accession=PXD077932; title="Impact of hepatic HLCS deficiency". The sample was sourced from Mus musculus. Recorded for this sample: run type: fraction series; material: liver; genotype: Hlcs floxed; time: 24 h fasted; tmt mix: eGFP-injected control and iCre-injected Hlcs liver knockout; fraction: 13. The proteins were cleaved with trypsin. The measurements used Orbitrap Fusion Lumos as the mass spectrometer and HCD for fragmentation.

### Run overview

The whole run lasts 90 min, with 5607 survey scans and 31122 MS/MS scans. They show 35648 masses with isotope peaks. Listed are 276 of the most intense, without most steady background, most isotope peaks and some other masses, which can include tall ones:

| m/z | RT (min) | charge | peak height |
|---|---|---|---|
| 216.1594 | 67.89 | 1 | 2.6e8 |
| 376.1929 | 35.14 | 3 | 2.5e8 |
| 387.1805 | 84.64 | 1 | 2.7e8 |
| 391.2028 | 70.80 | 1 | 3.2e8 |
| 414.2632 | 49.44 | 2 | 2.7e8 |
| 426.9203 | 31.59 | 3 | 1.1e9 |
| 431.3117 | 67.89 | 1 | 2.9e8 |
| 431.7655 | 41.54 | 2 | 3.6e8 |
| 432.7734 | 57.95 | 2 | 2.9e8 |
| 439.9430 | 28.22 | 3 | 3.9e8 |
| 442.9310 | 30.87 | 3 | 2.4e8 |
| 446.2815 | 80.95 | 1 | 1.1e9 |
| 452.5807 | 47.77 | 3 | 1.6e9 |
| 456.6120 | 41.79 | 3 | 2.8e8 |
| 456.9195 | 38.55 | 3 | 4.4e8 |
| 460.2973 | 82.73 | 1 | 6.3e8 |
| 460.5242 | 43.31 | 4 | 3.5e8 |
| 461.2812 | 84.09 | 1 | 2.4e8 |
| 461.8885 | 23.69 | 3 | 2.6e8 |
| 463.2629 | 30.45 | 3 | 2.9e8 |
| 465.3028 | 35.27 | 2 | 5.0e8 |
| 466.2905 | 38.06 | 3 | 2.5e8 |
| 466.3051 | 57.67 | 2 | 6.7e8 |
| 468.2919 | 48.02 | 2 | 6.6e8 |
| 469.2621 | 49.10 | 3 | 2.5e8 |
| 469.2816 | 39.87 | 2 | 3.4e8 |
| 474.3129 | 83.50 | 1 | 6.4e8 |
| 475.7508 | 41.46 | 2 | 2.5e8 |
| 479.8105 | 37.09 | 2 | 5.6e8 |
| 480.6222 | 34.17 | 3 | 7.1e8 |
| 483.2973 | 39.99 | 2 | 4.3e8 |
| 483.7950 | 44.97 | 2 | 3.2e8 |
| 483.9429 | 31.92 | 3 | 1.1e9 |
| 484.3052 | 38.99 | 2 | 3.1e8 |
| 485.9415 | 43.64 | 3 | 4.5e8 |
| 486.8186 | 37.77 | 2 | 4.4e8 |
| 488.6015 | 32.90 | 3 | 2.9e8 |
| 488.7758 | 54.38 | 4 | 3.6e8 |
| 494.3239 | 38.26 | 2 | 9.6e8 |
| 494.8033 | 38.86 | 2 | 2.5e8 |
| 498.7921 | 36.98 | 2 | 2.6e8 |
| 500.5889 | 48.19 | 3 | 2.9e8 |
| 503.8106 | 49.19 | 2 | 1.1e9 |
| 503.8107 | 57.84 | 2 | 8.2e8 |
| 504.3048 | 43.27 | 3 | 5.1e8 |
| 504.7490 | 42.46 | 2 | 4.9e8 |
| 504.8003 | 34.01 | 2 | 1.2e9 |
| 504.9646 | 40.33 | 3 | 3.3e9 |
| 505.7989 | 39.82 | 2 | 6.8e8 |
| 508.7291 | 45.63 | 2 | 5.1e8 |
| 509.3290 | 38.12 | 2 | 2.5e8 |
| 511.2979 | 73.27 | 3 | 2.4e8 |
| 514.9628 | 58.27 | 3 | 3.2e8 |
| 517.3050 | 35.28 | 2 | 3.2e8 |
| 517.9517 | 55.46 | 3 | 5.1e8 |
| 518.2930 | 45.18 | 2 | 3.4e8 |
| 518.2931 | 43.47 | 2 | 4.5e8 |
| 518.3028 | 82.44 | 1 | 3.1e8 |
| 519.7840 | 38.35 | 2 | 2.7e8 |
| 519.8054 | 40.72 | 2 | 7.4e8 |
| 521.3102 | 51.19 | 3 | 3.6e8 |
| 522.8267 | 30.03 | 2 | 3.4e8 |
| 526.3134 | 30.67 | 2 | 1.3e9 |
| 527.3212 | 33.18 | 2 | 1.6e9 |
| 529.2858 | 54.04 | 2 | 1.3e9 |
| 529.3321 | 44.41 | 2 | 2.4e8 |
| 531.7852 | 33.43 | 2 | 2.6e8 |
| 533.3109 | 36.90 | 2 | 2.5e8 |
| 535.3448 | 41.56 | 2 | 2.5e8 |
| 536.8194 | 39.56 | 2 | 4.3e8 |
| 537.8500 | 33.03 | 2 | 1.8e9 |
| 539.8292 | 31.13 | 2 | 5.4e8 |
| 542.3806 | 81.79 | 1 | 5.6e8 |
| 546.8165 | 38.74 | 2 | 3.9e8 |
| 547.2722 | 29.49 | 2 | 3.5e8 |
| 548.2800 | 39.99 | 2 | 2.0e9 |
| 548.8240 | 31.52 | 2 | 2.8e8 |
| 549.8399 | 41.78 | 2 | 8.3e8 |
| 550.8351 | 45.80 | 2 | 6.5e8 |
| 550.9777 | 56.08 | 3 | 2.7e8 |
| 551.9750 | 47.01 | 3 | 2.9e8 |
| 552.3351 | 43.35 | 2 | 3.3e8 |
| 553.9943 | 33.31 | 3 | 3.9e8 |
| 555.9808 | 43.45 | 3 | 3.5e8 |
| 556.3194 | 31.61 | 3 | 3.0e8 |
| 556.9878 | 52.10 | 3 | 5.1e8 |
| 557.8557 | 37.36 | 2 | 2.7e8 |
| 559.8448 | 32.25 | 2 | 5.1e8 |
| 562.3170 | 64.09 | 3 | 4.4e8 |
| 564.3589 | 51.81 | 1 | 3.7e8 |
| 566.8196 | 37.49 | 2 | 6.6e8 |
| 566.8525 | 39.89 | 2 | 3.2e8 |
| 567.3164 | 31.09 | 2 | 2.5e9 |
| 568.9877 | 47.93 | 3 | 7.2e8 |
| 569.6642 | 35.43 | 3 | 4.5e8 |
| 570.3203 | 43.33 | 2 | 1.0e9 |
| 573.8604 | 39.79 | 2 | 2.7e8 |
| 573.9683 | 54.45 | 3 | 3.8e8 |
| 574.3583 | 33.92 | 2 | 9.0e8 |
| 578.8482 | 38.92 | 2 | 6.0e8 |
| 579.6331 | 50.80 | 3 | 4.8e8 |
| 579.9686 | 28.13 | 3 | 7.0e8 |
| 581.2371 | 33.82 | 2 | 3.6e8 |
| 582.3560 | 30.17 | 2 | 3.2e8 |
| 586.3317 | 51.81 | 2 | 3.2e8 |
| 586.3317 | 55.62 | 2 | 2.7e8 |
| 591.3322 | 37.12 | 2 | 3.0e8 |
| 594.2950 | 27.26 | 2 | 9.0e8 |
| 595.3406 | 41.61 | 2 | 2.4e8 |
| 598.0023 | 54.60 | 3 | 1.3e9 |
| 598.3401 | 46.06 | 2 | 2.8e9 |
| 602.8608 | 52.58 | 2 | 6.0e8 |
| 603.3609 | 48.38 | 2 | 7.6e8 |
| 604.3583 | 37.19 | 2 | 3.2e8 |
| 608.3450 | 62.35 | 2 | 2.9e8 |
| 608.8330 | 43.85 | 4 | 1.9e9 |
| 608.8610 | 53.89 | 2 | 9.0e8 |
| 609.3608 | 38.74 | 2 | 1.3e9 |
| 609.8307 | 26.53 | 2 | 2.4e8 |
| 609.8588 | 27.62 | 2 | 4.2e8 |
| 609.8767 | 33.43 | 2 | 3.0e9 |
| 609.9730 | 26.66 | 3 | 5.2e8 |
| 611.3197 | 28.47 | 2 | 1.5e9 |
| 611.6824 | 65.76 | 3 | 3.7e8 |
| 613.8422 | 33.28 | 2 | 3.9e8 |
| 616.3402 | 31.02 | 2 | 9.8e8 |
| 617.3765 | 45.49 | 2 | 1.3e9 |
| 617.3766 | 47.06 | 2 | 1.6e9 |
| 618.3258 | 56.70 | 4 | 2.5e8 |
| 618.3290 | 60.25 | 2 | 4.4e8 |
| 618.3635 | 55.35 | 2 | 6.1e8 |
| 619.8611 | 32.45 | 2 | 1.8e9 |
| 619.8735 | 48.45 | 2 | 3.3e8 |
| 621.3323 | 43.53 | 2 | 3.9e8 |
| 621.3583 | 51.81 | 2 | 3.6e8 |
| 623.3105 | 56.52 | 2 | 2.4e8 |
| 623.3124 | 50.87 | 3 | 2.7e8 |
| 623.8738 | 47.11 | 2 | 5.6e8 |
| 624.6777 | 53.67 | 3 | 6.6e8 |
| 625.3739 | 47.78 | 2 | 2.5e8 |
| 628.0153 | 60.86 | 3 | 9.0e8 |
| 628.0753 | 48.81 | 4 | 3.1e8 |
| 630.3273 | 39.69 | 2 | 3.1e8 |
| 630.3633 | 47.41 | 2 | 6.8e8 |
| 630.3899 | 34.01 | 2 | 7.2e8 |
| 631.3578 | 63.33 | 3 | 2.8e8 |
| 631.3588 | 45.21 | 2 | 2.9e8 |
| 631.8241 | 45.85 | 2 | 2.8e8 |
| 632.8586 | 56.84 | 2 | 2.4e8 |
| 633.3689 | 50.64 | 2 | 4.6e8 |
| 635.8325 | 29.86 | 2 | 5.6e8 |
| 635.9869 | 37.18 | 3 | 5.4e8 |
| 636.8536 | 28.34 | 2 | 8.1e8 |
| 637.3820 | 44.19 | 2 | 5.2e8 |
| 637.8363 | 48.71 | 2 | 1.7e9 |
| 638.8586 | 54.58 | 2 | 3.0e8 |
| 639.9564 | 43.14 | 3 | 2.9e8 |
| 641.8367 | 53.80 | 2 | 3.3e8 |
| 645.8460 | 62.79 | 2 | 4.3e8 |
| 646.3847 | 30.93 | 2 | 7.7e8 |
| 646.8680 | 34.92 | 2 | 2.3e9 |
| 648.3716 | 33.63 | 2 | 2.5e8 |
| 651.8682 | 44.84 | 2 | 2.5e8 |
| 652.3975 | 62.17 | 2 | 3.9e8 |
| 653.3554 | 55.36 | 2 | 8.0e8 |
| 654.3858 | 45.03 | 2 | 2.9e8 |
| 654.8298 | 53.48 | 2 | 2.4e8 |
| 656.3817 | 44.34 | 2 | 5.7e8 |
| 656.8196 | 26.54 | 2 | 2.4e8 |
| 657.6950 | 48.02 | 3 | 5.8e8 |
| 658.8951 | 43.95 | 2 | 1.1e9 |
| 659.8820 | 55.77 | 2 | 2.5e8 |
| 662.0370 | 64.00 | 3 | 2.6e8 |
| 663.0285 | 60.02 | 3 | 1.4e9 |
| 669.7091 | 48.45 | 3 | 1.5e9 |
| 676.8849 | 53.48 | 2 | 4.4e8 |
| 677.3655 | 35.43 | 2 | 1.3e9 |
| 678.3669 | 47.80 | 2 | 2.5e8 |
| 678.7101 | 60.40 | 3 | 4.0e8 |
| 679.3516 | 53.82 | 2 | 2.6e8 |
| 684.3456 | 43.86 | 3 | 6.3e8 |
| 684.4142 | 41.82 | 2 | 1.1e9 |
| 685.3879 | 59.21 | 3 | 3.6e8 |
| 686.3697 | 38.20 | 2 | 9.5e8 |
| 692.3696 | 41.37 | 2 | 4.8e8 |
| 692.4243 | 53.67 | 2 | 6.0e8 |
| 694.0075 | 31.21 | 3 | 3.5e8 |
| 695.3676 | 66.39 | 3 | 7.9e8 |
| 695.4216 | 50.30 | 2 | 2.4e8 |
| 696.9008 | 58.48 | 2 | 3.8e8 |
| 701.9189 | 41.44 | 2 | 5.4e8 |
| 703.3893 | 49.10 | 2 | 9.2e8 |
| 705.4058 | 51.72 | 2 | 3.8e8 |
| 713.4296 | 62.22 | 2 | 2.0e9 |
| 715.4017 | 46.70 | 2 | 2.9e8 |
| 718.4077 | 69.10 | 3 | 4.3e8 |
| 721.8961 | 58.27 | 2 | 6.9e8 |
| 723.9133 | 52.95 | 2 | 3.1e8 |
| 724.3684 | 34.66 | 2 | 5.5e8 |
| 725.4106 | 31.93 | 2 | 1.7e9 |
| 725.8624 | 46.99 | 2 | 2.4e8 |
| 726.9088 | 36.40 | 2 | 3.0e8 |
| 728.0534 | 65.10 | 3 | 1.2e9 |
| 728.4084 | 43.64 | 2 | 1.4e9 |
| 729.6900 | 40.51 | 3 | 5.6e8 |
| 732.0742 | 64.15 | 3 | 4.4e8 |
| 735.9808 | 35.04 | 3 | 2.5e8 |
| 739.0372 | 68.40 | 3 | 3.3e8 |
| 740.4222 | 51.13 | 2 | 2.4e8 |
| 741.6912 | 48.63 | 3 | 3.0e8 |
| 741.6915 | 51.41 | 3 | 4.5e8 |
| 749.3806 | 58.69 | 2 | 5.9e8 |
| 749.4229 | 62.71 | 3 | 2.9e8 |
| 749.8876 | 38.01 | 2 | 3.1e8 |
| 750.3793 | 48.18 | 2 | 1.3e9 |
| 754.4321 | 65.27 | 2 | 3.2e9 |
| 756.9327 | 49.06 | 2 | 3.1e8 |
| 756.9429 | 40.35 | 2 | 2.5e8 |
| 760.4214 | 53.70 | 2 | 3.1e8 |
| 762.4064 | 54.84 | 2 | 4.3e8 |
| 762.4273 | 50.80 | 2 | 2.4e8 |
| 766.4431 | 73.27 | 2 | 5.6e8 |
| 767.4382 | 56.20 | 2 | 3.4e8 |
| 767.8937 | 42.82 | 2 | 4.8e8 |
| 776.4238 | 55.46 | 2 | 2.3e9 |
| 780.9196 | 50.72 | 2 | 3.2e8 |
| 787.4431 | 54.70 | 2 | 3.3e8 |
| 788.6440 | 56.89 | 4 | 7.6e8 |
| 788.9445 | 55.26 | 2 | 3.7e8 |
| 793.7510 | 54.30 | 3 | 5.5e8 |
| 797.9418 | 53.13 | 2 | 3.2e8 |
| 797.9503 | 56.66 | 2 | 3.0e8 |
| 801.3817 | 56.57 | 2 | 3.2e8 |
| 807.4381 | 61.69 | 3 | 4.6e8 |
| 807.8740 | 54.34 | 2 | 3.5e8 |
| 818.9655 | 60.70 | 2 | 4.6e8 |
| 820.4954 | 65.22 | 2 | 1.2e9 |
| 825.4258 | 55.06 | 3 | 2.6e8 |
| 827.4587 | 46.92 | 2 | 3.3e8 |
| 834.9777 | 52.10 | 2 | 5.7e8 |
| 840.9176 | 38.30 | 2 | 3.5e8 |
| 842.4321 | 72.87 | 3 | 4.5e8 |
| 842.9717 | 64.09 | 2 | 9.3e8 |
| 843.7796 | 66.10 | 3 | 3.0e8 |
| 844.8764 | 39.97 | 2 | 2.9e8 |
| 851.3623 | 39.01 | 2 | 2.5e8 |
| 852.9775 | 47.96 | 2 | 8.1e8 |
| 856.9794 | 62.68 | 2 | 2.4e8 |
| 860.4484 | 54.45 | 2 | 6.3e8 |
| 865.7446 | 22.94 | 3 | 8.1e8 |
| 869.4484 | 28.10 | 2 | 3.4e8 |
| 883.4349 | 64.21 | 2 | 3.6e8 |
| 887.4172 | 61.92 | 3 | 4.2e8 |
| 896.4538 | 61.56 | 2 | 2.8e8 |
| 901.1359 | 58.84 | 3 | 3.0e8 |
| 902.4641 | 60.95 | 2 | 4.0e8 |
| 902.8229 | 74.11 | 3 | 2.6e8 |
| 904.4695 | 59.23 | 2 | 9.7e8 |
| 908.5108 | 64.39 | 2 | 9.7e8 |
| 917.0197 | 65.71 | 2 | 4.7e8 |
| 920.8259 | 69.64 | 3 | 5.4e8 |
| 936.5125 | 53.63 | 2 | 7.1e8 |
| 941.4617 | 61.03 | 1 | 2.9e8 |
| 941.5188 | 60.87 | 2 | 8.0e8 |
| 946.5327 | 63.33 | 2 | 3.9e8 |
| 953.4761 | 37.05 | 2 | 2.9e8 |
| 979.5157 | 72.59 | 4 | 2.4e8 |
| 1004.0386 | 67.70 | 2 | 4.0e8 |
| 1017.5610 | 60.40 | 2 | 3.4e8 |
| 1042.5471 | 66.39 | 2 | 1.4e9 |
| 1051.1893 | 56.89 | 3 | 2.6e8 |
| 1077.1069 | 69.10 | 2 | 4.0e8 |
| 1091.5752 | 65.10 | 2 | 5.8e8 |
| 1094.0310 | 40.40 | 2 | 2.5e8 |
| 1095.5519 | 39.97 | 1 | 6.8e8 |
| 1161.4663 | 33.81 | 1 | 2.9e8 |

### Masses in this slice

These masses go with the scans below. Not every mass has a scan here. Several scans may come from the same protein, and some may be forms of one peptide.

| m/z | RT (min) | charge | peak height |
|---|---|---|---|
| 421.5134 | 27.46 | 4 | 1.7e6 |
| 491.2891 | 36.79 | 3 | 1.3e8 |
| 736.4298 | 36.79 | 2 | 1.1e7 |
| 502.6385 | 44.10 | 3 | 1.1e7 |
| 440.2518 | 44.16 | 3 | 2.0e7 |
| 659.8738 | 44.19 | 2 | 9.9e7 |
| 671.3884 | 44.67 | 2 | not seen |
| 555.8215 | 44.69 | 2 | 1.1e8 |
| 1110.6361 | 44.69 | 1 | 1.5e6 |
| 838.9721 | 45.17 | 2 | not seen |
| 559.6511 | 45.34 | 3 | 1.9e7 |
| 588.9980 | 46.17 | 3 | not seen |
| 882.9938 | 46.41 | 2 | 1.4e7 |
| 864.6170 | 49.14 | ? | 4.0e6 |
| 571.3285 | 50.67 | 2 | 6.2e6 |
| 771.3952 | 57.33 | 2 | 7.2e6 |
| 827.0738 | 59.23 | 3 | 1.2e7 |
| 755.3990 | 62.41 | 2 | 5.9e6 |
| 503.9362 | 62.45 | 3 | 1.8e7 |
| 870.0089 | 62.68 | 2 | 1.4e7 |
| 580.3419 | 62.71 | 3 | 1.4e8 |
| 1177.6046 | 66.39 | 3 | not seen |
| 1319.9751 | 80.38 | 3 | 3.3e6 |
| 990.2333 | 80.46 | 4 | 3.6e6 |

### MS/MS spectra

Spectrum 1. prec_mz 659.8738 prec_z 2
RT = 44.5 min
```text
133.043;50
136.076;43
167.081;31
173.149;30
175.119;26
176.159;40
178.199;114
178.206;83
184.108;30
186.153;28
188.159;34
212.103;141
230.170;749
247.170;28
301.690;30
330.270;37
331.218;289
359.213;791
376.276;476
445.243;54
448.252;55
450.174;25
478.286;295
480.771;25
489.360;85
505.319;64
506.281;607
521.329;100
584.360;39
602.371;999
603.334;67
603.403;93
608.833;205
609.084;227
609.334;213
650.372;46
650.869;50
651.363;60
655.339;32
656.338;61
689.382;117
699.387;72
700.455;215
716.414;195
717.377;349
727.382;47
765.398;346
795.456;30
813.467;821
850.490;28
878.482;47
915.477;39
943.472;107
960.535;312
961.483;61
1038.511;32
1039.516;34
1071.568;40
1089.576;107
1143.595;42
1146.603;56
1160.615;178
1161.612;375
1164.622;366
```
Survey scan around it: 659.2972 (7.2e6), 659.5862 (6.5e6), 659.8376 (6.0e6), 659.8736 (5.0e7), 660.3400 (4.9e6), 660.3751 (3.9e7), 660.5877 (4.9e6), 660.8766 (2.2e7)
Best match: [TMT6plex]-EFPNPEK[TMT6plex], 99%
Fragment matches:
  376.28 y1
  505.32 y2
  602.37 y3
  716.41 y4
  813.47 y5
  960.54 y6
  480.77 y6^2+
  359.21 b1
  506.28 b2
  603.33 b3
  717.38 b4
  943.47 b6
  584.36 y3-H2O
  699.39 y4-NH3
  795.46 y5-H2O
  331.22 a1
  478.29 a2
  689.38 a4
  915.48 a6
  650.87 precursor-H2O^2+
  651.36 precursor-NH3^2+
  184.11 PN-CO internal
  212.10 PN internal
  230.17 intact tag

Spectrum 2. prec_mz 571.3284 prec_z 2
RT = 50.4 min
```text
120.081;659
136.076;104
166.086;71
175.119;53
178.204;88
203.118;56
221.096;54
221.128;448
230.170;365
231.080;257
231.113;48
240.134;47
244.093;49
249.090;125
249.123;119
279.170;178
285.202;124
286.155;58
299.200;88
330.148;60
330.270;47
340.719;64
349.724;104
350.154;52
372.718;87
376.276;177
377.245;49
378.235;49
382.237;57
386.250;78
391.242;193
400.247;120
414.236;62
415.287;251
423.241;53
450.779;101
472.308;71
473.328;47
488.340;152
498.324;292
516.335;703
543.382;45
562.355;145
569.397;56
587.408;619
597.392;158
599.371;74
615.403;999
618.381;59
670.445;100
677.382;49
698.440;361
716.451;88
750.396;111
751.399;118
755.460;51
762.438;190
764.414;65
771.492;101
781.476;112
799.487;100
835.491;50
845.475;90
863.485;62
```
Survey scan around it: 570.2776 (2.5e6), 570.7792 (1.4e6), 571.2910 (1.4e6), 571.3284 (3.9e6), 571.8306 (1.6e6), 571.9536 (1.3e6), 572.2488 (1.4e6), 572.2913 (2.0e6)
Best match: K[TMT6plex]GTVM[Oxidation]TFL, 60% / something else, 40%
Fragment matches:
  279.17 y2
  415.29 b2
  516.34 b3
  615.40 b4
  762.44 b5
  863.49 b6
  498.32 b3-H2O
  597.39 b4-H2O
  299.20 b4-H2O^2+
  698.44 b5-CH4SO
  372.72 b5-H2O^2+
  799.49 b6-CH4SO
  845.48 b6-H2O
  423.24 b6-H2O^2+
  330.27 a1
  488.34 a3
  587.41 a4
  835.49 a6
  221.10 M[Oxidation]T-CO internal
  221.13 TF-CO internal
  231.08 M[Oxidation]T-H2O internal
  231.11 TF-H2O internal
  249.09 M[Oxidation]T internal
  249.12 TF internal
  120.08 F immonium
  230.17 intact tag

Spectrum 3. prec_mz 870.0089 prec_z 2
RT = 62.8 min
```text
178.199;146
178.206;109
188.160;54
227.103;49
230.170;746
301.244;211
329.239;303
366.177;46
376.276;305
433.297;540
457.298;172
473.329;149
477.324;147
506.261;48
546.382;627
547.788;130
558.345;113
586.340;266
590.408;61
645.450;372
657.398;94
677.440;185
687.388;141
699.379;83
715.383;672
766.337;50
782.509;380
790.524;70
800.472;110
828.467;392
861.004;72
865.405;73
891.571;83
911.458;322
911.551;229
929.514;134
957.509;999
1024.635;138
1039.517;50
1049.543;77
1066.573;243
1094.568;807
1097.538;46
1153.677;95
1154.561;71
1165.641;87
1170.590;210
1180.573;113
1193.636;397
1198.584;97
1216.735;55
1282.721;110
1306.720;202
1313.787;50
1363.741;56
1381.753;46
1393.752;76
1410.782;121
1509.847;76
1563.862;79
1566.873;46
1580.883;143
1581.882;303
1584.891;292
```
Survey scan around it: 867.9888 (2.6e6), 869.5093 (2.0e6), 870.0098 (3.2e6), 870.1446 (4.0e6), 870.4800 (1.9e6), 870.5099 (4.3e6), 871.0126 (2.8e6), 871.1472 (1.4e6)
Best match: [TMT6plex]-VQEEIEHVIGK[TMT6plex], 99%
Fragment matches:
  376.28 y1
  433.30 y2
  546.38 y3
  645.45 y4
  782.51 y5
  911.55 y6
  1024.64 y7
  1153.68 y8
  1282.72 y9
  1410.78 y10
  329.24 b1
  457.30 b2
  586.34 b3
  715.38 b4
  828.47 b5
  957.51 b6
  1094.57 b7
  547.79 b7^2+
  1193.64 b8
  1306.72 b9
  1363.74 b10
  1393.75 y10-NH3
  301.24 a1
  558.35 a3
  687.39 a4
  800.47 a5
  929.51 a6
  1066.57 a7
  1165.64 a8
  861.00 precursor-H2O^2+
  366.18 EHV internal
  230.17 intact tag

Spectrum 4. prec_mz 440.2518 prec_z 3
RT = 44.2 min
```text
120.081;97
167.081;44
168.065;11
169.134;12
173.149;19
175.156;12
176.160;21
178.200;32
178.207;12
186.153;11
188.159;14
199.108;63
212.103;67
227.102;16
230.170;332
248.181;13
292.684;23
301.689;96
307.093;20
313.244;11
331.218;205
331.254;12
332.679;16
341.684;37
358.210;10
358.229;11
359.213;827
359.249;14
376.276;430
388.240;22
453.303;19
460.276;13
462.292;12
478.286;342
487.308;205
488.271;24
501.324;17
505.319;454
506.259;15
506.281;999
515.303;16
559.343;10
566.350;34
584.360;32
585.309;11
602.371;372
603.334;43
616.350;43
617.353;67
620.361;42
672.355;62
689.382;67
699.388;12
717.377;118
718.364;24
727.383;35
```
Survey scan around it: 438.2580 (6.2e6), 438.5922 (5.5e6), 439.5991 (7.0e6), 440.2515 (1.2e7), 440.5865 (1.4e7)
Same neutral mass as scan 1, at another charge and at about the same time. Recurring here: that scan's b1, b2, b3, b4, y1, y2 and y3.
Best match: [TMT6plex]-EFPNPEK[TMT6plex], 99%
Fragment matches:
  376.28 y1
  505.32 y2
  602.37 y3
  301.69 y3^2+
  359.21 b1
  506.28 b2
  603.33 b3
  717.38 b4
  359.25 y1-NH3
  487.31 y2-H2O
  584.36 y3-H2O
  292.68 y3-H2O^2+
  699.39 y4-NH3
  488.27 b2-H2O
  331.22 a1
  478.29 a2
  689.38 a4
  199.11 PE-CO internal
  212.10 PN internal
  227.10 PE internal
  120.08 F immonium
  230.17 intact tag

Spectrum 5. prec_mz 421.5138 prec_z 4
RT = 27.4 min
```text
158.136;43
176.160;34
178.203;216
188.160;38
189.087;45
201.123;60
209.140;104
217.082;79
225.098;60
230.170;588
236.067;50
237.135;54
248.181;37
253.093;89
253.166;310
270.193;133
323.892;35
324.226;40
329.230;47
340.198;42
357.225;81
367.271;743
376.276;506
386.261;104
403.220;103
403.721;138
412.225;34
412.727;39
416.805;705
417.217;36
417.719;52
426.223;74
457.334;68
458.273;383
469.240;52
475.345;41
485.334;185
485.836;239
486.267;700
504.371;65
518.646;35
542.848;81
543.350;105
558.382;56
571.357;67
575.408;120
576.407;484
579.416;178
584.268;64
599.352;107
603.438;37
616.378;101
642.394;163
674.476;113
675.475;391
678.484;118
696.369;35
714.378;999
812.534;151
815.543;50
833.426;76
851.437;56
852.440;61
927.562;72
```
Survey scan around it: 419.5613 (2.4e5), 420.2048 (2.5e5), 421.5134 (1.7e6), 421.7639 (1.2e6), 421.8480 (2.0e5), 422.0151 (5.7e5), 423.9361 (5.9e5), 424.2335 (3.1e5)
Best match: LRSEIDHVK[TMT6plex]K[TMT6plex], 99%
Fragment matches:
  376.28 y1
  367.27 y2^2+
  416.81 y3^2+
  485.33 y4^2+
  323.89 y4^3+
  542.85 y5^2+
  270.19 b2
  357.23 b3
  486.27 b4
  599.35 b5
  714.38 b6
  851.44 b7
  426.22 b7^2+
  253.17 b2-NH3
  340.20 b3-NH3
  469.24 b4-NH3
  696.37 b6-H2O
  833.43 b7-H2O
  417.22 b7-H2O^2+
  329.23 a3
  458.27 a4
  571.36 a5
  189.09 SE-CO internal
  209.14 HV-CO internal
  217.08 SE internal
  225.10 DH-CO internal
  237.14 HV internal
  253.09 DH internal
  457.33 VK[TMT6plex] internal
  230.17 intact tag
  324.23 y4^3+ 13C
  543.35 y5^2+ 13C
  852.44 b7 13C

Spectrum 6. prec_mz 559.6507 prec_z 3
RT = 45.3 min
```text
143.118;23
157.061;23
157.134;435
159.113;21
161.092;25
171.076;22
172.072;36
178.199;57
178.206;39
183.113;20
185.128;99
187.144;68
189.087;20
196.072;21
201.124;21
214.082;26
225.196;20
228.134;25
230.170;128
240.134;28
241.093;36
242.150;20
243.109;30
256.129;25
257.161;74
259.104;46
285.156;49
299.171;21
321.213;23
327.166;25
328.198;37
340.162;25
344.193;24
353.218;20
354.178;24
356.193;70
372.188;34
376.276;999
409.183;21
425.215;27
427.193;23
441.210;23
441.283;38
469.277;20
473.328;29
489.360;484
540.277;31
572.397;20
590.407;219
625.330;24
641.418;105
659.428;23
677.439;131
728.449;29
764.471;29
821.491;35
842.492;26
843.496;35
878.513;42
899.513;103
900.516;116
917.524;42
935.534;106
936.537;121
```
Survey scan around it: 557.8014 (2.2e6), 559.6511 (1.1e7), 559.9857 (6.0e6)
Best match: AIGGGLSSVGGGSSTIK[TMT6plex], 99%
Fragment matches:
  376.28 y1
  489.36 y2
  590.41 y3
  677.44 y4
  764.47 y5
  821.49 y6
  878.51 y7
  935.53 y8
  185.13 b2
  242.15 b3
  299.17 b4
  356.19 b5
  469.28 b6
  572.40 y3-H2O
  659.43 y4-H2O
  917.52 y8-H2O
  625.33 b8-H2O
  157.13 a2
  328.20 a5
  441.28 a6
  161.09 ST-CO internal
  171.08 ST-H2O internal
  172.07 GGG internal
  183.11 LS-H2O internal
  189.09 ST internal
  201.12 LS internal
  228.13 IGG internal
  259.10 GGGS internal
  285.16 IGGG internal
  230.17 intact tag
  936.54 y8 13C

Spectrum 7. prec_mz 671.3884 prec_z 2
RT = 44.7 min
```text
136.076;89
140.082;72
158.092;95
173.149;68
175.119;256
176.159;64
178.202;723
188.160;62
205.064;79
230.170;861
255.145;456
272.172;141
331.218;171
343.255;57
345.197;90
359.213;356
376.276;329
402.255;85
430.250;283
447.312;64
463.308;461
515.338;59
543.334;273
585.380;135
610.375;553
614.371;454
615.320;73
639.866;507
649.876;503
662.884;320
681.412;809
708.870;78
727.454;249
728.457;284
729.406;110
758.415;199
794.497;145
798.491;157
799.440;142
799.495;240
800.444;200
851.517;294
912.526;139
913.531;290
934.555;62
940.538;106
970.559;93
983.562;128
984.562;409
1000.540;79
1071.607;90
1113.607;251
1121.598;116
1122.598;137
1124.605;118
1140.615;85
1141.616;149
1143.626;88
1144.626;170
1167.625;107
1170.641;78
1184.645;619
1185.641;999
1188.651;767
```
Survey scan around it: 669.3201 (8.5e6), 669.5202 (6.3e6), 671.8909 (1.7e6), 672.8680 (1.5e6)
Best match: [TMT6plex]-EALALANGTPR, 99%
Fragment matches:
  175.12 y1
  272.17 y2
  615.32 y6
  799.44 y8
  983.56 y10
  359.21 b1
  430.25 b2
  543.33 b3
  614.37 b4
  727.45 b5
  798.49 b6
  912.53 b7
  158.09 y1-NH3
  255.15 y2-NH3
  331.22 a1
  402.26 a2
  515.34 a3
  230.17 intact tag

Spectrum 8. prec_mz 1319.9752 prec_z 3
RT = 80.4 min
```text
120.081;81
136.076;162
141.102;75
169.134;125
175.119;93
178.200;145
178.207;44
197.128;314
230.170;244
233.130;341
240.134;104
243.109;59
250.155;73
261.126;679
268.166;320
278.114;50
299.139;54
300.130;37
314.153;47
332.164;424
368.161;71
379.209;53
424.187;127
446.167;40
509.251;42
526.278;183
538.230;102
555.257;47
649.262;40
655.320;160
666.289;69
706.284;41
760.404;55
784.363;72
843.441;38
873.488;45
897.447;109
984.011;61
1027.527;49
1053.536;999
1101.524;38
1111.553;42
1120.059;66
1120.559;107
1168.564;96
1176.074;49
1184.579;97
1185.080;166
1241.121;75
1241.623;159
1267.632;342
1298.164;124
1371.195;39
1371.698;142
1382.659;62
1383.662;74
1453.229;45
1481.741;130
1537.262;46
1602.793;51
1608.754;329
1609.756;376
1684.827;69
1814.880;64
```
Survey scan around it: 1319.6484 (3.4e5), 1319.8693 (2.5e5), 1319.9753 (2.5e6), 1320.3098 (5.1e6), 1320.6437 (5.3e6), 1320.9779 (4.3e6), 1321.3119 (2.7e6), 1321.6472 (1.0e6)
Best match: M[Oxidation]LAPYYNQGYFLIEEGSK[TMT6plex]PEDVDGVLEEFGFR, 99%
Fragment matches:
  175.12 y1
  379.21 y3
  526.28 y4
  655.32 y5
  784.36 y6
  897.45 y7
  1053.54 y9
  1168.56 y10
  1267.63 y11
  1382.66 y12
  1608.75 y14
  1120.06 y18^2+
  1184.58 y19^2+
  1241.12 y20^2+
  1371.20 y22^2+
  261.13 b2
  332.16 b3
  509.25 y4-NH3
  1111.55 y18-NH3^2+
  1176.07 y19-NH3^2+
  197.13 b2-CH4SO
  268.17 b3-CH4SO
  314.15 b3-H2O
  233.13 a2
  243.11 NQ internal
  278.11 YN internal
  300.13 NQG internal
  368.16 GYF internal
  424.19 PYY internal
  538.23 PYYN internal
  666.29 PYYNQ internal
  120.08 F immonium
  136.08 Y immonium
  230.17 intact tag
  1120.56 y18^2+ 13C
  1185.08 y19^2+ 13C
  1241.62 y20^2+ 13C
  1383.66 y12 13C
  1609.76 y14 13C

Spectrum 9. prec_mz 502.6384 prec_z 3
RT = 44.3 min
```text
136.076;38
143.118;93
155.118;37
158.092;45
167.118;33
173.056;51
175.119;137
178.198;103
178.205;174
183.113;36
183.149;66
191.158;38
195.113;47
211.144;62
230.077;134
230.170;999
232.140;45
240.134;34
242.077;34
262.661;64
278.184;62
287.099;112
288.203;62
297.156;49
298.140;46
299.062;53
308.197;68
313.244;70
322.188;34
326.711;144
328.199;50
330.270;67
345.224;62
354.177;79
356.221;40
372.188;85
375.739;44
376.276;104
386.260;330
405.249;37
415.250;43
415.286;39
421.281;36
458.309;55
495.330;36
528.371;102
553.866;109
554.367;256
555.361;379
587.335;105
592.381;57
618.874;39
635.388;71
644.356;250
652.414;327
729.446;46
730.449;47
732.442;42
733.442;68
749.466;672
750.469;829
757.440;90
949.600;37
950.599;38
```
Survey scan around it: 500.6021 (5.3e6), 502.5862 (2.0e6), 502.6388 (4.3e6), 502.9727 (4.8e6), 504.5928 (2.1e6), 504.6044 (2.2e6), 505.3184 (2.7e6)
Best match: GGDGIK[TMT6plex]PPPIIGR, 99%
Fragment matches:
  175.12 y1
  232.14 y2
  345.22 y3
  458.31 y4
  555.36 y5
  278.18 y5^2+
  652.41 y6
  326.71 y6^2+
  749.47 y7
  553.87 y8^2+
  230.08 b3
  287.10 b4
  757.44 b6
  158.09 y1-NH3
  328.20 y3-NH3
  635.39 y6-NH3
  732.44 y7-NH3
  729.45 a6
  308.20 PPI internal
  405.25 PPPI internal
  421.28 PPII internal
  528.37 GIK[TMT6plex] internal
  230.17 intact tag

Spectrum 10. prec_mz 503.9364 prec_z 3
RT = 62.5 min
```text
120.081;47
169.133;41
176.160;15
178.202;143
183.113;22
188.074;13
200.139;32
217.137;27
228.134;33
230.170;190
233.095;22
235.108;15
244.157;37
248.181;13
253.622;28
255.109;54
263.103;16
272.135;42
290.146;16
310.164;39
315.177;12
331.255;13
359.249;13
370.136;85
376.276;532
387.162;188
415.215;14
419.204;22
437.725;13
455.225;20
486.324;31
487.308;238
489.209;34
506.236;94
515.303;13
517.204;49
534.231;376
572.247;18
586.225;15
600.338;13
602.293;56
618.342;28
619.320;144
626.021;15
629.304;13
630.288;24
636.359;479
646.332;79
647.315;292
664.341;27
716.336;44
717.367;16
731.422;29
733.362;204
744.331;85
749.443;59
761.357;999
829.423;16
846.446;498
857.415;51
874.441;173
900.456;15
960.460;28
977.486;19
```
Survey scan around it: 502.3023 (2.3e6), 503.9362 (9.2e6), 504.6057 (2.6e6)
Best match: DRDFLNLMEK[TMT6plex], 99%
Fragment matches:
  376.28 y1
  636.36 y3
  749.44 y4
  272.14 b2
  387.16 b3
  534.23 b4
  647.32 b5
  761.36 b6
  874.44 b7
  437.73 b7^2+
  359.25 y1-NH3
  487.31 y2-H2O
  244.16 y2-H2O^2+
  618.34 y3-H2O
  255.11 b2-NH3
  370.14 b3-NH3
  517.20 b4-NH3
  629.30 b5-H2O
  630.29 b5-NH3
  744.33 b6-NH3
  857.42 b7-NH3
  506.24 a4
  619.32 a5
  733.36 a6
  846.45 a7
  200.14 LN-CO internal
  228.13 LN internal
  235.11 DF-CO internal
  263.10 DF internal
  419.20 RDF internal
  120.08 F immonium
  230.17 intact tag

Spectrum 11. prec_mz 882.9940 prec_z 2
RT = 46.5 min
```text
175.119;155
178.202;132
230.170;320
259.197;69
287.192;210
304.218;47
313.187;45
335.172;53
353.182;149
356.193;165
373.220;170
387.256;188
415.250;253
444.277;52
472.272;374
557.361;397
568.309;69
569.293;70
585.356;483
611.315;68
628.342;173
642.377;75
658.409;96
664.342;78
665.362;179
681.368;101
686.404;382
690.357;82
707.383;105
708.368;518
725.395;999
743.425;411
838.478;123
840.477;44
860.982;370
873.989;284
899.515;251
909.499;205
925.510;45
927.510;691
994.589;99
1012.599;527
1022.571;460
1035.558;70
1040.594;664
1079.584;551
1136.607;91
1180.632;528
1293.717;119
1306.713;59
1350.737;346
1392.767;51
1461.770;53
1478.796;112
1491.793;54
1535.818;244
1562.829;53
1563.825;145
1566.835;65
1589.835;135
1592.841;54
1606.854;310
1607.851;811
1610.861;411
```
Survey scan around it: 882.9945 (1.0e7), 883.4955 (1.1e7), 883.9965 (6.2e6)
Best match: [TMT6plex]-GQGLTGPSLPPGTPTR, 99%
Fragment matches:
  175.12 y1
  373.22 y3
  628.34 y6
  725.40 y7
  838.48 y8
  925.51 y9
  1022.57 y10
  1079.58 y11
  1180.63 y12
  1293.72 y13
  1350.74 y14
  1478.80 y15
  287.19 b1
  415.25 b2
  472.27 b3
  585.36 b4
  686.40 b5
  743.43 b6
  840.48 b7
  927.51 b8
  1040.59 b9
  1392.77 b13
  356.19 y3-NH3
  611.32 y6-NH3
  707.38 y7-H2O
  708.37 y7-NH3
  1461.77 y15-NH3
  909.50 b8-H2O
  259.20 a1
  387.26 a2
  444.28 a3
  557.36 a4
  658.41 a5
  899.52 a8
  1012.60 a9
  873.99 precursor-H2O^2+
  353.18 PPGT internal
  230.17 intact tag

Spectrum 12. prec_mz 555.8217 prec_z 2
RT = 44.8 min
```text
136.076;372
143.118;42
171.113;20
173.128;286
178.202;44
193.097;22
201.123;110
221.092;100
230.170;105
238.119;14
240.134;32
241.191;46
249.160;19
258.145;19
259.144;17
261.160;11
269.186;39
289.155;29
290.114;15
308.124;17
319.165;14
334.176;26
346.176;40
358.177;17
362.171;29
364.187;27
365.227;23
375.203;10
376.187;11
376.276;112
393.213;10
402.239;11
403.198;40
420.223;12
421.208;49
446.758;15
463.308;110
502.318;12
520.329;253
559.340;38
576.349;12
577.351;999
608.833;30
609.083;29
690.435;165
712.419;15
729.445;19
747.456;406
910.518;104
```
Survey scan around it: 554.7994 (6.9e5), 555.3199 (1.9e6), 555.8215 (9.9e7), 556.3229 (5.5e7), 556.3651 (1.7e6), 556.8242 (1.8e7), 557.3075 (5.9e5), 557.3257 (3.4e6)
Best match: SLYGLGGSK[TMT6plex], 99%
Fragment matches:
  376.28 y1
  463.31 y2
  520.33 y3
  577.35 y4
  690.44 y5
  747.46 y6
  910.52 y7
  201.12 b2
  364.19 b3
  421.21 b4
  502.32 y3-H2O
  559.34 y4-H2O
  729.45 y6-H2O
  365.23 y6-H2O^2+
  446.76 y7-H2O^2+
  346.18 b3-H2O
  403.20 b4-H2O
  173.13 a2
  393.21 a4
  143.12 GL-CO internal
  171.11 GL internal
  193.10 YG-CO internal
  221.09 YG internal
  334.18 LYG internal
  136.08 Y immonium
  230.17 intact tag

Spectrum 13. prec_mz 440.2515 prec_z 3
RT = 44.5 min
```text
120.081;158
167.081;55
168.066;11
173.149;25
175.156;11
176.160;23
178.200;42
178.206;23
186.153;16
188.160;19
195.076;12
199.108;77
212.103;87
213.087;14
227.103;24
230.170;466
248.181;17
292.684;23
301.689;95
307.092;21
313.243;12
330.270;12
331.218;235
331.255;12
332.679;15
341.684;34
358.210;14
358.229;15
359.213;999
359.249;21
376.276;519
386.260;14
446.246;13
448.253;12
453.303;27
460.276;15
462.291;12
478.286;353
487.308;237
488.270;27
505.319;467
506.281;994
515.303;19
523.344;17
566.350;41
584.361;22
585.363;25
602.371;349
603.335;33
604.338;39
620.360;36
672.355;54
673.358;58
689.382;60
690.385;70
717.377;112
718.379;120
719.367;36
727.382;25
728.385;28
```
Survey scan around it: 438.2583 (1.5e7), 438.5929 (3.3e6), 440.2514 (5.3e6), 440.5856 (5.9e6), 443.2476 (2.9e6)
Same neutral mass as scan 1, in a different charge state and at about the same time. Recurring here: scan 1's b1, b2, b3, b4, y1, y2 and y3.
Best match: [TMT6plex]-EFPNPEK[TMT6plex], 98%
Fragment matches:
  376.28 y1
  505.32 y2
  602.37 y3
  301.69 y3^2+
  359.21 b1
  506.28 b2
  603.34 b3
  717.38 b4
  359.25 y1-NH3
  487.31 y2-H2O
  584.36 y3-H2O
  292.68 y3-H2O^2+
  488.27 b2-H2O
  331.22 a1
  478.29 a2
  689.38 a4
  199.11 PE-CO internal
  212.10 PN internal
  227.10 PE internal
  120.08 F immonium
  230.17 intact tag

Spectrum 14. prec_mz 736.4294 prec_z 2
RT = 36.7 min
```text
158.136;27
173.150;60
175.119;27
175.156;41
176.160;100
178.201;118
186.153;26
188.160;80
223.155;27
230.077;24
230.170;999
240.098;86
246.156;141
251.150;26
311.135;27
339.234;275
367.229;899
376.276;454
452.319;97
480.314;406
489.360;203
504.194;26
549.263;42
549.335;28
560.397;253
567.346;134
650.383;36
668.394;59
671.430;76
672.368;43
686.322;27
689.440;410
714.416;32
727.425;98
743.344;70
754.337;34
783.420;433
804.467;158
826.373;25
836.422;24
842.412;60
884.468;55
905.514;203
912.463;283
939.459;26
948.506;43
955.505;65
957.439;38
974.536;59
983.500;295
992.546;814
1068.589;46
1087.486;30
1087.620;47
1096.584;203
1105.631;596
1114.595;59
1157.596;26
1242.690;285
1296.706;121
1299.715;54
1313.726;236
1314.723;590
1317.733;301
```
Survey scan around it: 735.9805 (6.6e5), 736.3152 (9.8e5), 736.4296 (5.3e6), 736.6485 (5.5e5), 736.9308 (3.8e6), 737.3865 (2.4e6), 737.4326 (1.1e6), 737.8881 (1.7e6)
Best match: [TMT6plex]-HISTDEALK[TMT6plex], 99%
Fragment matches:
  376.28 y1
  489.36 y2
  560.40 y3
  689.44 y4
  804.47 y5
  905.51 y6
  992.55 y7
  1105.63 y8
  367.23 b1
  480.31 b2
  567.35 b3
  668.39 b4
  783.42 b5
  912.46 b6
  983.50 b7
  1096.58 b8
  671.43 y4-H2O
  974.54 y7-H2O
  1087.62 y8-H2O
  549.34 b3-H2O
  650.38 b4-H2O
  339.23 a1
  452.32 a2
  884.47 a6
  955.51 a7
  1068.59 a8
  727.43 precursor-H2O^2+
  230.17 intact tag

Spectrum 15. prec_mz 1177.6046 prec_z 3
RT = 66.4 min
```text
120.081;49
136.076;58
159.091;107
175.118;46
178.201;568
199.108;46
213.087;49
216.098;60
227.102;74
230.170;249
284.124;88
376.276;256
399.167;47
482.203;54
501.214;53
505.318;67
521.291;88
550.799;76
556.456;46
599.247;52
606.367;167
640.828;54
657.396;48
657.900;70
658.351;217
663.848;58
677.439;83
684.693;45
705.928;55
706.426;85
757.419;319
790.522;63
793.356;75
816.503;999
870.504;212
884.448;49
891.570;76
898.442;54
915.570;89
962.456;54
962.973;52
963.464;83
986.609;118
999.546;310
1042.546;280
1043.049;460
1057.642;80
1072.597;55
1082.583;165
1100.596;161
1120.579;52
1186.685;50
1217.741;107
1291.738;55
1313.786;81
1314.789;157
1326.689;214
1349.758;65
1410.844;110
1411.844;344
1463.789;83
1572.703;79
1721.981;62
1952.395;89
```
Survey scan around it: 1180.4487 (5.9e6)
Best match: [TMT6plex]-YQHVIETPEPGEWELSGYEAAVPITEK[TMT6plex], 99%
Fragment matches:
  376.28 y1
  505.32 y2
  606.37 y3
  816.50 y5
  915.57 y6
  986.61 y7
  1057.64 y8
  1186.69 y9
  1349.76 y10
  521.29 b2
  658.35 b3
  757.42 b4
  870.50 b5
  999.55 b6
  1100.60 b7
  550.80 b7^2+
  1326.69 b9
  663.85 b9^2+
  898.44 b13^2+
  962.97 b14^2+
  1082.58 b7-H2O
  1072.60 a7
  199.11 TP internal
  227.10 PE internal
  284.12 EPG internal
  599.25 PGEWE internal
  136.08 Y immonium
  159.09 W immonium
  230.17 intact tag

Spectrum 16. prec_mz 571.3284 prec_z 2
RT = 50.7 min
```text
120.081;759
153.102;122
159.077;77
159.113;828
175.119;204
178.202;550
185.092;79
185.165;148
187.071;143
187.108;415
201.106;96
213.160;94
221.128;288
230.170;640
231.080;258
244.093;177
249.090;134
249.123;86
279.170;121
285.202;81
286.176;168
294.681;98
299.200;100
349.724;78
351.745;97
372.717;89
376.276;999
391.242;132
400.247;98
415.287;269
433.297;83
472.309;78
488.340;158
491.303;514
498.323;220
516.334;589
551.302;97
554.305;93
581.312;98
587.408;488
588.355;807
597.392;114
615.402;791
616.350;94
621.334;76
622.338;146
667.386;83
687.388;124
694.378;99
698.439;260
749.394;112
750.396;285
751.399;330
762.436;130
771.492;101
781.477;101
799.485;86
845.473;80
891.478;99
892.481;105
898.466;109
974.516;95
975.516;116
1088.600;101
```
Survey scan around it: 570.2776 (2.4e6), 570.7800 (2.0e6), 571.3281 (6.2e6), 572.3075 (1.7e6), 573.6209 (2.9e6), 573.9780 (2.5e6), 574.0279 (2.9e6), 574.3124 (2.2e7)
Best match: K[TMT6plex]GTVM[Oxidation]TFL, 75% / something else, 25%
Fragment matches:
  279.17 y2
  415.29 b2
  516.33 b3
  615.40 b4
  762.44 b5
  498.32 b3-H2O
  597.39 b4-H2O
  299.20 b4-H2O^2+
  698.44 b5-CH4SO
  372.72 b5-H2O^2+
  799.49 b6-CH4SO
  845.47 b6-H2O
  488.34 a3
  587.41 a4
  120.08 F immonium
  230.17 intact tag

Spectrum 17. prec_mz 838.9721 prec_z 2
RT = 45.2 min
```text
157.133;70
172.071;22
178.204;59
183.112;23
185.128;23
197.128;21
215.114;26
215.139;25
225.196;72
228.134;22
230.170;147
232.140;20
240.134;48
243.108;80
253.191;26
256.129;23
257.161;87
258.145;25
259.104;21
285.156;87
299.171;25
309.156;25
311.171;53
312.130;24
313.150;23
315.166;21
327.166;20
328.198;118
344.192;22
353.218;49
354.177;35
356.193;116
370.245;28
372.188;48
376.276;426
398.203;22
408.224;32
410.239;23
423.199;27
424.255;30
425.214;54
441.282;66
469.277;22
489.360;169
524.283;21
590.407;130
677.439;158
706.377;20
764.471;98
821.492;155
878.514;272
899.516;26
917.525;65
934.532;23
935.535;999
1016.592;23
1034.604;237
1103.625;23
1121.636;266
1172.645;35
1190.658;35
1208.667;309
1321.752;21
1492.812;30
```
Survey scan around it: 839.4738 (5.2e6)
Same neutral mass as scan 6, in a different charge state and at about the same time. Shared peaks include that scan's y1, y2, y3, y4, y5, y6, y7 and y8.
Best match: AIGGGLSSVGGGSSTIK[TMT6plex], 99%
Fragment matches:
  376.28 y1
  489.36 y2
  590.41 y3
  677.44 y4
  764.47 y5
  821.49 y6
  878.51 y7
  935.54 y8
  1034.60 y9
  1121.64 y10
  1208.67 y11
  1321.75 y12
  1492.81 y15
  185.13 b2
  299.17 b4
  356.19 b5
  469.28 b6
  917.53 y8-H2O
  1016.59 y9-H2O
  1103.63 y10-H2O
  1190.66 y11-H2O
  157.13 a2
  328.20 a5
  441.28 a6
  172.07 GGG internal
  197.13 TI-H2O internal
  215.14 TI internal
  228.13 IGG internal
  240.13 GLS-H2O internal
  258.15 GLS internal
  259.10 GGGS internal
  285.16 IGGG internal
  315.17 GGLS internal
  230.17 intact tag

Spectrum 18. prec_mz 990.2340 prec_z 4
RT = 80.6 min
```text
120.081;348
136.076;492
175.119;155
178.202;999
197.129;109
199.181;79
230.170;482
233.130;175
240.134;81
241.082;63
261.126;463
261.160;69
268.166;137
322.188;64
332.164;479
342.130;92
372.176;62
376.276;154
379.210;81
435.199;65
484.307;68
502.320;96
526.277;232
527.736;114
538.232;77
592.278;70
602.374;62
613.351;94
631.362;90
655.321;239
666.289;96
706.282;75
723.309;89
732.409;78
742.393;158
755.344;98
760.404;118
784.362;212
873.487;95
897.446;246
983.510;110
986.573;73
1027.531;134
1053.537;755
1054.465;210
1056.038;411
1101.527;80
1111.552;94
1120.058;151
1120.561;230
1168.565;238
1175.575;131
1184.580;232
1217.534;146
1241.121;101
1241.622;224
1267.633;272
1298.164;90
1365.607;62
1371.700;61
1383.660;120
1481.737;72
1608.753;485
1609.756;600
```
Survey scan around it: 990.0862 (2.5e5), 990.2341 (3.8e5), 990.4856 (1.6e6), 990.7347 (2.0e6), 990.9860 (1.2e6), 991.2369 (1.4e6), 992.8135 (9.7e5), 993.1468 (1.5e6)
The same neutral mass as scan 8, at another charge and at about the same time. The peaks in common include scan 8's y7, y9, y10, y11, y14, y18^2+, y19^2+ and y20^2+.
Best match: M[Oxidation]LAPYYNQGYFLIEEGSK[TMT6plex]PEDVDGVLEEFGFR, 99%
Fragment matches:
  175.12 y1
  322.19 y2
  379.21 y3
  526.28 y4
  655.32 y5
  784.36 y6
  897.45 y7
  1053.54 y9
  1168.57 y10
  1267.63 y11
  1608.75 y14
  983.51 y15^2+
  1120.06 y18^2+
  1184.58 y19^2+
  1241.12 y20^2+
  261.13 b2
  332.16 b3
  592.28 b5
  755.34 b6
  1054.47 b9
  1217.53 b10
  1175.58 b18^2+
  1111.55 y18-NH3^2+
  197.13 b2-CH4SO
  268.17 b3-CH4SO
  233.13 a2
  261.16 FL internal
  342.13 PED internal
  372.18 IEE internal
  484.31 GSK[TMT6plex]-H2O internal
  502.32 GSK[TMT6plex] internal
  538.23 PYYN internal
  631.36 EGSK[TMT6plex] internal
  666.29 PYYNQ internal
  723.31 PYYNQG internal
  120.08 F immonium
  136.08 Y immonium
  230.17 intact tag
  1120.56 y18^2+ 13C
  1241.62 y20^2+ 13C
  1609.76 y14 13C

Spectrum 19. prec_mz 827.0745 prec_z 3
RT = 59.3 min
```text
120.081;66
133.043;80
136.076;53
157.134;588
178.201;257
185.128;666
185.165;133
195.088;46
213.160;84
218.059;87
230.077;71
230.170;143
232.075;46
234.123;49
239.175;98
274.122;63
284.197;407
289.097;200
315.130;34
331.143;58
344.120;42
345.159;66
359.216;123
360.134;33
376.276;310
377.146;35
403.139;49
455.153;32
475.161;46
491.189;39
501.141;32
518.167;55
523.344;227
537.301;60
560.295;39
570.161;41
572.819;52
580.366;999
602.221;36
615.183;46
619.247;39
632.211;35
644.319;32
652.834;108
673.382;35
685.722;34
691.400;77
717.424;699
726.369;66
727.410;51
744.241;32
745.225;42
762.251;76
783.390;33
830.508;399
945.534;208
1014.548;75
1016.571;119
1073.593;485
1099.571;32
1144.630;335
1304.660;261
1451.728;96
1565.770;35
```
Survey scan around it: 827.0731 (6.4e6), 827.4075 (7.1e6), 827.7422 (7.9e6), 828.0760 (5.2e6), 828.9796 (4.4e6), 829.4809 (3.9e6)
Best match: AIVIC[Carbamidomethyl]GANDNFC[Carbamidomethyl]AGADIHGFK[TMT6plex], 99%
Fragment matches:
  376.28 y1
  523.34 y2
  580.37 y3
  717.42 y4
  359.22 y4^2+
  830.51 y5
  945.53 y6
  1016.57 y7
  1073.59 y8
  537.30 y8^2+
  1144.63 y9
  572.82 y9^2+
  1304.66 y10
  652.83 y10^2+
  1451.73 y11
  726.37 y11^2+
  1565.77 y12
  783.39 y12^2+
  185.13 b2
  284.20 b3
  644.32 y10-NH3^2+
  157.13 a2
  185.17 IV-CO internal
  195.09 HG internal
  213.16 IV internal
  218.06 C[Carbamidomethyl]G internal
  230.08 ND internal
  232.08 C[Carbamidomethyl]A internal
  274.12 IC[Carbamidomethyl] internal
  289.10 C[Carbamidomethyl]GA internal
  315.13 AGAD internal
  331.14 IC[Carbamidomethyl]G internal
  344.12 NDN internal
  360.13 C[Carbamidomethyl]AGA internal
  377.15 DNF internal
  403.14 C[Carbamidomethyl]GAN internal
  491.19 NDNF internal
  120.08 F immonium
  133.04 C(cam) immonium
  230.17 intact tag

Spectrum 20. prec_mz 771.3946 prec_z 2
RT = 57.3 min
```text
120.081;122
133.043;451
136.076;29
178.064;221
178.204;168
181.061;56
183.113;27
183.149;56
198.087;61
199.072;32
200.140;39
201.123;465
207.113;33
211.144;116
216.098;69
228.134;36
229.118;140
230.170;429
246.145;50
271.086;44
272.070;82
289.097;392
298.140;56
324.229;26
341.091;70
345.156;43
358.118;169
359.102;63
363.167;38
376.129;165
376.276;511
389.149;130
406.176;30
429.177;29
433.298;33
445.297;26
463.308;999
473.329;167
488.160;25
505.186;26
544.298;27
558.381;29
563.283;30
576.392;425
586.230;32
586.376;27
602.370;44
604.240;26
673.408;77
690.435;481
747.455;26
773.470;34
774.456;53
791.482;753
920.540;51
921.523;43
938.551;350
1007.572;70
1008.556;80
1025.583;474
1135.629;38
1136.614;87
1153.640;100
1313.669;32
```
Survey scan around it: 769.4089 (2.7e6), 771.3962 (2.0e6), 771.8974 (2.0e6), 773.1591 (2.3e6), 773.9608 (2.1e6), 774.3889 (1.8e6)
Best match: DIC[Carbamidomethyl]QSFTNLSK[TMT6plex], 99%
Fragment matches:
  376.28 y1
  463.31 y2
  576.39 y3
  690.44 y4
  791.48 y5
  938.55 y6
  1025.58 y7
  1153.64 y8
  1313.67 y9
  229.12 b2
  389.15 b3
  604.24 b5
  445.30 y2-H2O
  558.38 y3-H2O
  673.41 y4-NH3
  773.47 y5-H2O
  774.46 y5-NH3
  920.54 y6-H2O
  921.52 y6-NH3
  1007.57 y7-H2O
  1008.56 y7-NH3
  1135.63 y8-H2O
  1136.61 y8-NH3
  586.23 b5-H2O
  201.12 a2
  198.09 QS-H2O internal
  200.14 NL-CO internal
  216.10 QS internal
  228.13 NL internal
  289.10 C[Carbamidomethyl]Q internal
  345.16 QSF-H2O internal
  358.12 C[Carbamidomethyl]QS-H2O internal
  363.17 QSF internal
  376.13 C[Carbamidomethyl]QS internal
  120.08 F immonium
  133.04 C(cam) immonium
  230.17 intact tag

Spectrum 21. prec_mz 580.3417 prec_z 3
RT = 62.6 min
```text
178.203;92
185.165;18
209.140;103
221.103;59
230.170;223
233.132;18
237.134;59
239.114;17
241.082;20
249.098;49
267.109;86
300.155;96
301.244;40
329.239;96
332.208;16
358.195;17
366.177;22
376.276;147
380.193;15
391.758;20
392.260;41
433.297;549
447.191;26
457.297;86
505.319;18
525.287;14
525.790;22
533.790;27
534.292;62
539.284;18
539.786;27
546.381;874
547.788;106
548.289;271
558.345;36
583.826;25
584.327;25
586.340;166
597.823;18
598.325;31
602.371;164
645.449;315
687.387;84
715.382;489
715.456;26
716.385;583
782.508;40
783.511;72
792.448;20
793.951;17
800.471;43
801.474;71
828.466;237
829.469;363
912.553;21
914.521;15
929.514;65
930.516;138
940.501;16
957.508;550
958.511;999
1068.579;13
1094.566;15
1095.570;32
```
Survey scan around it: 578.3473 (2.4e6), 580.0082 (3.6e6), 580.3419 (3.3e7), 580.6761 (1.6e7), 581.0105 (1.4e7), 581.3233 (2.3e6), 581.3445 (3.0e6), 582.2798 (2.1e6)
Same neutral mass as scan 3, at another charge and at about the same time. Recurring here: that scan's b6, b7, b7^2+, y1, y2, y3, y4 and y5.
Best match: [TMT6plex]-VQEEIEHVIGK[TMT6plex], 99%
Fragment matches:
  376.28 y1
  433.30 y2
  546.38 y3
  645.45 y4
  782.51 y5
  391.76 y5^2+
  329.24 b1
  457.30 b2
  586.34 b3
  715.38 b4
  828.47 b5
  957.51 b6
  1094.57 b7
  547.79 b7^2+
  301.24 a1
  558.35 a3
  687.39 a4
  800.47 a5
  929.51 a6
  209.14 HV-CO internal
  237.13 HV internal
  239.11 EH-CO internal
  249.10 EH-H2O internal
  267.11 EH internal
  366.18 EHV internal
  380.19 IEH internal
  230.17 intact tag

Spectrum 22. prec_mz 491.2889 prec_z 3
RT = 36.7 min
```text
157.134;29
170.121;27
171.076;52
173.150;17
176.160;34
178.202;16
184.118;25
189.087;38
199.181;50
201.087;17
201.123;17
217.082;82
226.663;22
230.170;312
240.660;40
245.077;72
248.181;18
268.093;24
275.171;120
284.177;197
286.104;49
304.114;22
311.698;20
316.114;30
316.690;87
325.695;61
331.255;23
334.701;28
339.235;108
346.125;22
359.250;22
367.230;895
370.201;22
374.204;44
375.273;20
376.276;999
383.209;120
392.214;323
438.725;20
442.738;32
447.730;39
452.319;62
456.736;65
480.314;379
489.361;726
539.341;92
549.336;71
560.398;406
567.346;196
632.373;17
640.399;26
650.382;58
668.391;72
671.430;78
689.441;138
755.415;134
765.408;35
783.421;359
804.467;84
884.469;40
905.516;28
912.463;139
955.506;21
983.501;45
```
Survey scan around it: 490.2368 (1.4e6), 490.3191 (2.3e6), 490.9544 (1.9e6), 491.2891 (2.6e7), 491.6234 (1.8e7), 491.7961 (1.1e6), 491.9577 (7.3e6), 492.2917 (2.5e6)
The same neutral mass as scan 14, in a different charge state and at about the same time. Recurring here: that scan's b6, b7, y1, y2, y3, y4, y5 and y6.
Best match: [TMT6plex]-HISTDEALK[TMT6plex], 99%
Fragment matches:
  376.28 y1
  489.36 y2
  560.40 y3
  689.44 y4
  804.47 y5
  905.52 y6
  367.23 b1
  184.12 b1^2+
  480.31 b2
  240.66 b2^2+
  567.35 b3
  284.18 b3^2+
  668.39 b4
  334.70 b4^2+
  783.42 b5
  392.21 b5^2+
  912.46 b6
  456.74 b6^2+
  983.50 b7
  359.25 y1-NH3
  671.43 y4-H2O
  549.34 b3-H2O
  275.17 b3-H2O^2+
  650.38 b4-H2O
  325.70 b4-H2O^2+
  765.41 b5-H2O
  383.21 b5-H2O^2+
  447.73 b6-H2O^2+
  339.24 a1
  452.32 a2
  640.40 a4
  884.47 a6
  955.51 a7
  171.08 ST-H2O internal
  189.09 ST internal
  201.09 EA internal
  201.12 IS internal
  217.08 TD internal
  245.08 DE internal
  286.10 STD-H2O internal
  304.11 STD internal
  316.11 DEA internal
  346.13 TDE internal
  230.17 intact tag

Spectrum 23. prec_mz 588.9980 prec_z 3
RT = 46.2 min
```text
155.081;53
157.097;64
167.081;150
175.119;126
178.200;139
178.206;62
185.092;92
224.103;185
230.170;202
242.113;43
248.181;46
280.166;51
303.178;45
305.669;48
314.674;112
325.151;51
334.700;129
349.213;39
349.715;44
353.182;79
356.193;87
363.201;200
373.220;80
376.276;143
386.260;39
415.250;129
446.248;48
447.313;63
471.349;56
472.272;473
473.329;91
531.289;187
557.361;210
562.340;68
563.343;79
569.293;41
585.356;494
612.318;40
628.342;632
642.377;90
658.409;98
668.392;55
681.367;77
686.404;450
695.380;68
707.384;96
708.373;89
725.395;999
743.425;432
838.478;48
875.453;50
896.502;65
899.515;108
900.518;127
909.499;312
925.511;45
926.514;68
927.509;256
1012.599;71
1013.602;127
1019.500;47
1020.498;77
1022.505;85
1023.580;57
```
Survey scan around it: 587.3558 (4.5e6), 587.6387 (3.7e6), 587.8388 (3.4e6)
The same neutral mass as scan 11, in a different charge state and at about the same time. Shared peaks include that scan's b6, b8, y1, y3, y6, y7, y8 and y9.
Best match: [TMT6plex]-GQGLTGPSLPPGTPTR, 99%
Fragment matches:
  175.12 y1
  373.22 y3
  531.29 y5
  628.34 y6
  314.67 y6^2+
  725.40 y7
  363.20 y7^2+
  838.48 y8
  925.51 y9
  415.25 b2
  472.27 b3
  585.36 b4
  686.40 b5
  743.43 b6
  927.51 b8
  356.19 y3-NH3
  305.67 y6-H2O^2+
  707.38 y7-H2O
  708.37 y7-NH3
  668.39 b5-H2O
  909.50 b8-H2O
  557.36 a4
  658.41 a5
  899.52 a8
  155.08 GP internal
  157.10 PS-CO internal
  167.08 PS-H2O internal
  185.09 PS internal
  224.10 GPS-H2O internal
  242.11 GPS internal
  353.18 PPGT internal
  230.17 intact tag

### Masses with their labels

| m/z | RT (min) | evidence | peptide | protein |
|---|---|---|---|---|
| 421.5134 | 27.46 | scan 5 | LRSEIDHVK[TMT6plex]K[TMT6plex] | KRT6A of Homo sapiens (or a close relative), a contaminant |
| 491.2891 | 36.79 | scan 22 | [TMT6plex]-HISTDEALK[TMT6plex] | Ehhadh |
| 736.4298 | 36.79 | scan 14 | [TMT6plex]-HISTDEALK[TMT6plex] | Ehhadh |
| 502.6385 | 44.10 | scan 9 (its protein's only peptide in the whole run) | GGDGIK[TMT6plex]PPPIIGR | Ola1 (rests on one peptide) |
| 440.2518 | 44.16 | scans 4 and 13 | [TMT6plex]-EFPNPEK[TMT6plex] | Cyp2c50 (or a close relative) |
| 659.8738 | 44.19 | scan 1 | [TMT6plex]-EFPNPEK[TMT6plex] | Cyp2c50 (or a close relative) |
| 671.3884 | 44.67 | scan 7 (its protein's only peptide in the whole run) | [TMT6plex]-EALALANGTPR | Aldh16a1 (rests on one peptide) |
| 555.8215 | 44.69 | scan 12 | SLYGLGGSK[TMT6plex] | KRT6A of Homo sapiens (or a close relative), a contaminant |
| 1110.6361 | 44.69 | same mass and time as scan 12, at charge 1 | SLYGLGGSK[TMT6plex] | KRT6A of Homo sapiens (or a close relative), a contaminant |
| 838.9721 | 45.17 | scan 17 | AIGGGLSSVGGGSSTIK[TMT6plex] | KRT6A of Homo sapiens (or a close relative), a contaminant |
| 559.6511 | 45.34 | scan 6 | AIGGGLSSVGGGSSTIK[TMT6plex] | KRT6A of Homo sapiens (or a close relative), a contaminant |
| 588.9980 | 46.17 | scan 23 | [TMT6plex]-GQGLTGPSLPPGTPTR | Ehhadh |
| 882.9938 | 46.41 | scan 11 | [TMT6plex]-GQGLTGPSLPPGTPTR | Ehhadh |
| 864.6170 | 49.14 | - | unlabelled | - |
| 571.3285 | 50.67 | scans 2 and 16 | K[TMT6plex]GTVM[Oxidation]TFL (uncertain) | Ddt, if the peptide is right |
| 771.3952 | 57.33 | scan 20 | DIC[Carbamidomethyl]QSFTNLSK[TMT6plex] | Cyp2c50 (or a close relative) |
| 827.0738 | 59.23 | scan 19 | AIVIC[Carbamidomethyl]GANDNFC[Carbamidomethyl]AGADIHGFK[TMT6plex] | Ehhadh |
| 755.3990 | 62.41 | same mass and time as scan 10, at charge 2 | DRDFLNLMEK[TMT6plex] | Cyp2c50 (or a close relative) |
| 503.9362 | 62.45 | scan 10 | DRDFLNLMEK[TMT6plex] | Cyp2c50 (or a close relative) |
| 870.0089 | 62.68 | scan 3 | [TMT6plex]-VQEEIEHVIGK[TMT6plex] | Cyp2c50 (or a close relative) |
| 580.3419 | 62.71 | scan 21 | [TMT6plex]-VQEEIEHVIGK[TMT6plex] | Cyp2c50 (or a close relative) |
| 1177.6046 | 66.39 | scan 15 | [TMT6plex]-YQHVIETPEPGEWELSGYEAAVPITEK[TMT6plex] | Gckr |
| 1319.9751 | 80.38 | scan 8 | M[Oxidation]LAPYYNQGYFLIEEGSK[TMT6plex]PEDVDGVLEEFGFR | Ehhadh |
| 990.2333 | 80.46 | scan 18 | M[Oxidation]LAPYYNQGYFLIEEGSK[TMT6plex]PEDVDGVLEEFGFR | Ehhadh |

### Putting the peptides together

- Scans 1, 3, 4, 10, 13, 20 and 21: 4 peptides of Cytochrome P450 2C50 (Cyp2c50, Q91X77). These scans cover residues 49-59, 191-200, 323-333 and 400-406 of its 490 residues. Each could also come from a close relative.
- Scans 5, 6, 12 and 17: 3 peptides of Keratin, type II cytoskeletal 6A (KRT6A, P02538, Homo sapiens), a common contaminant. These scans cover residues 60-68, 391-400 and 534-550 of its 564 residues. 1 of the peptides could also come from a close relative.
- Scans 8, 11, 14, 18, 19, 22 and 23: 4 peptides of Peroxisomal bifunctional enzyme (Ehhadh, Q9DBM2). These scans cover residues 47-67, 155-163, 479-510 and 531-546 of its 718 residues.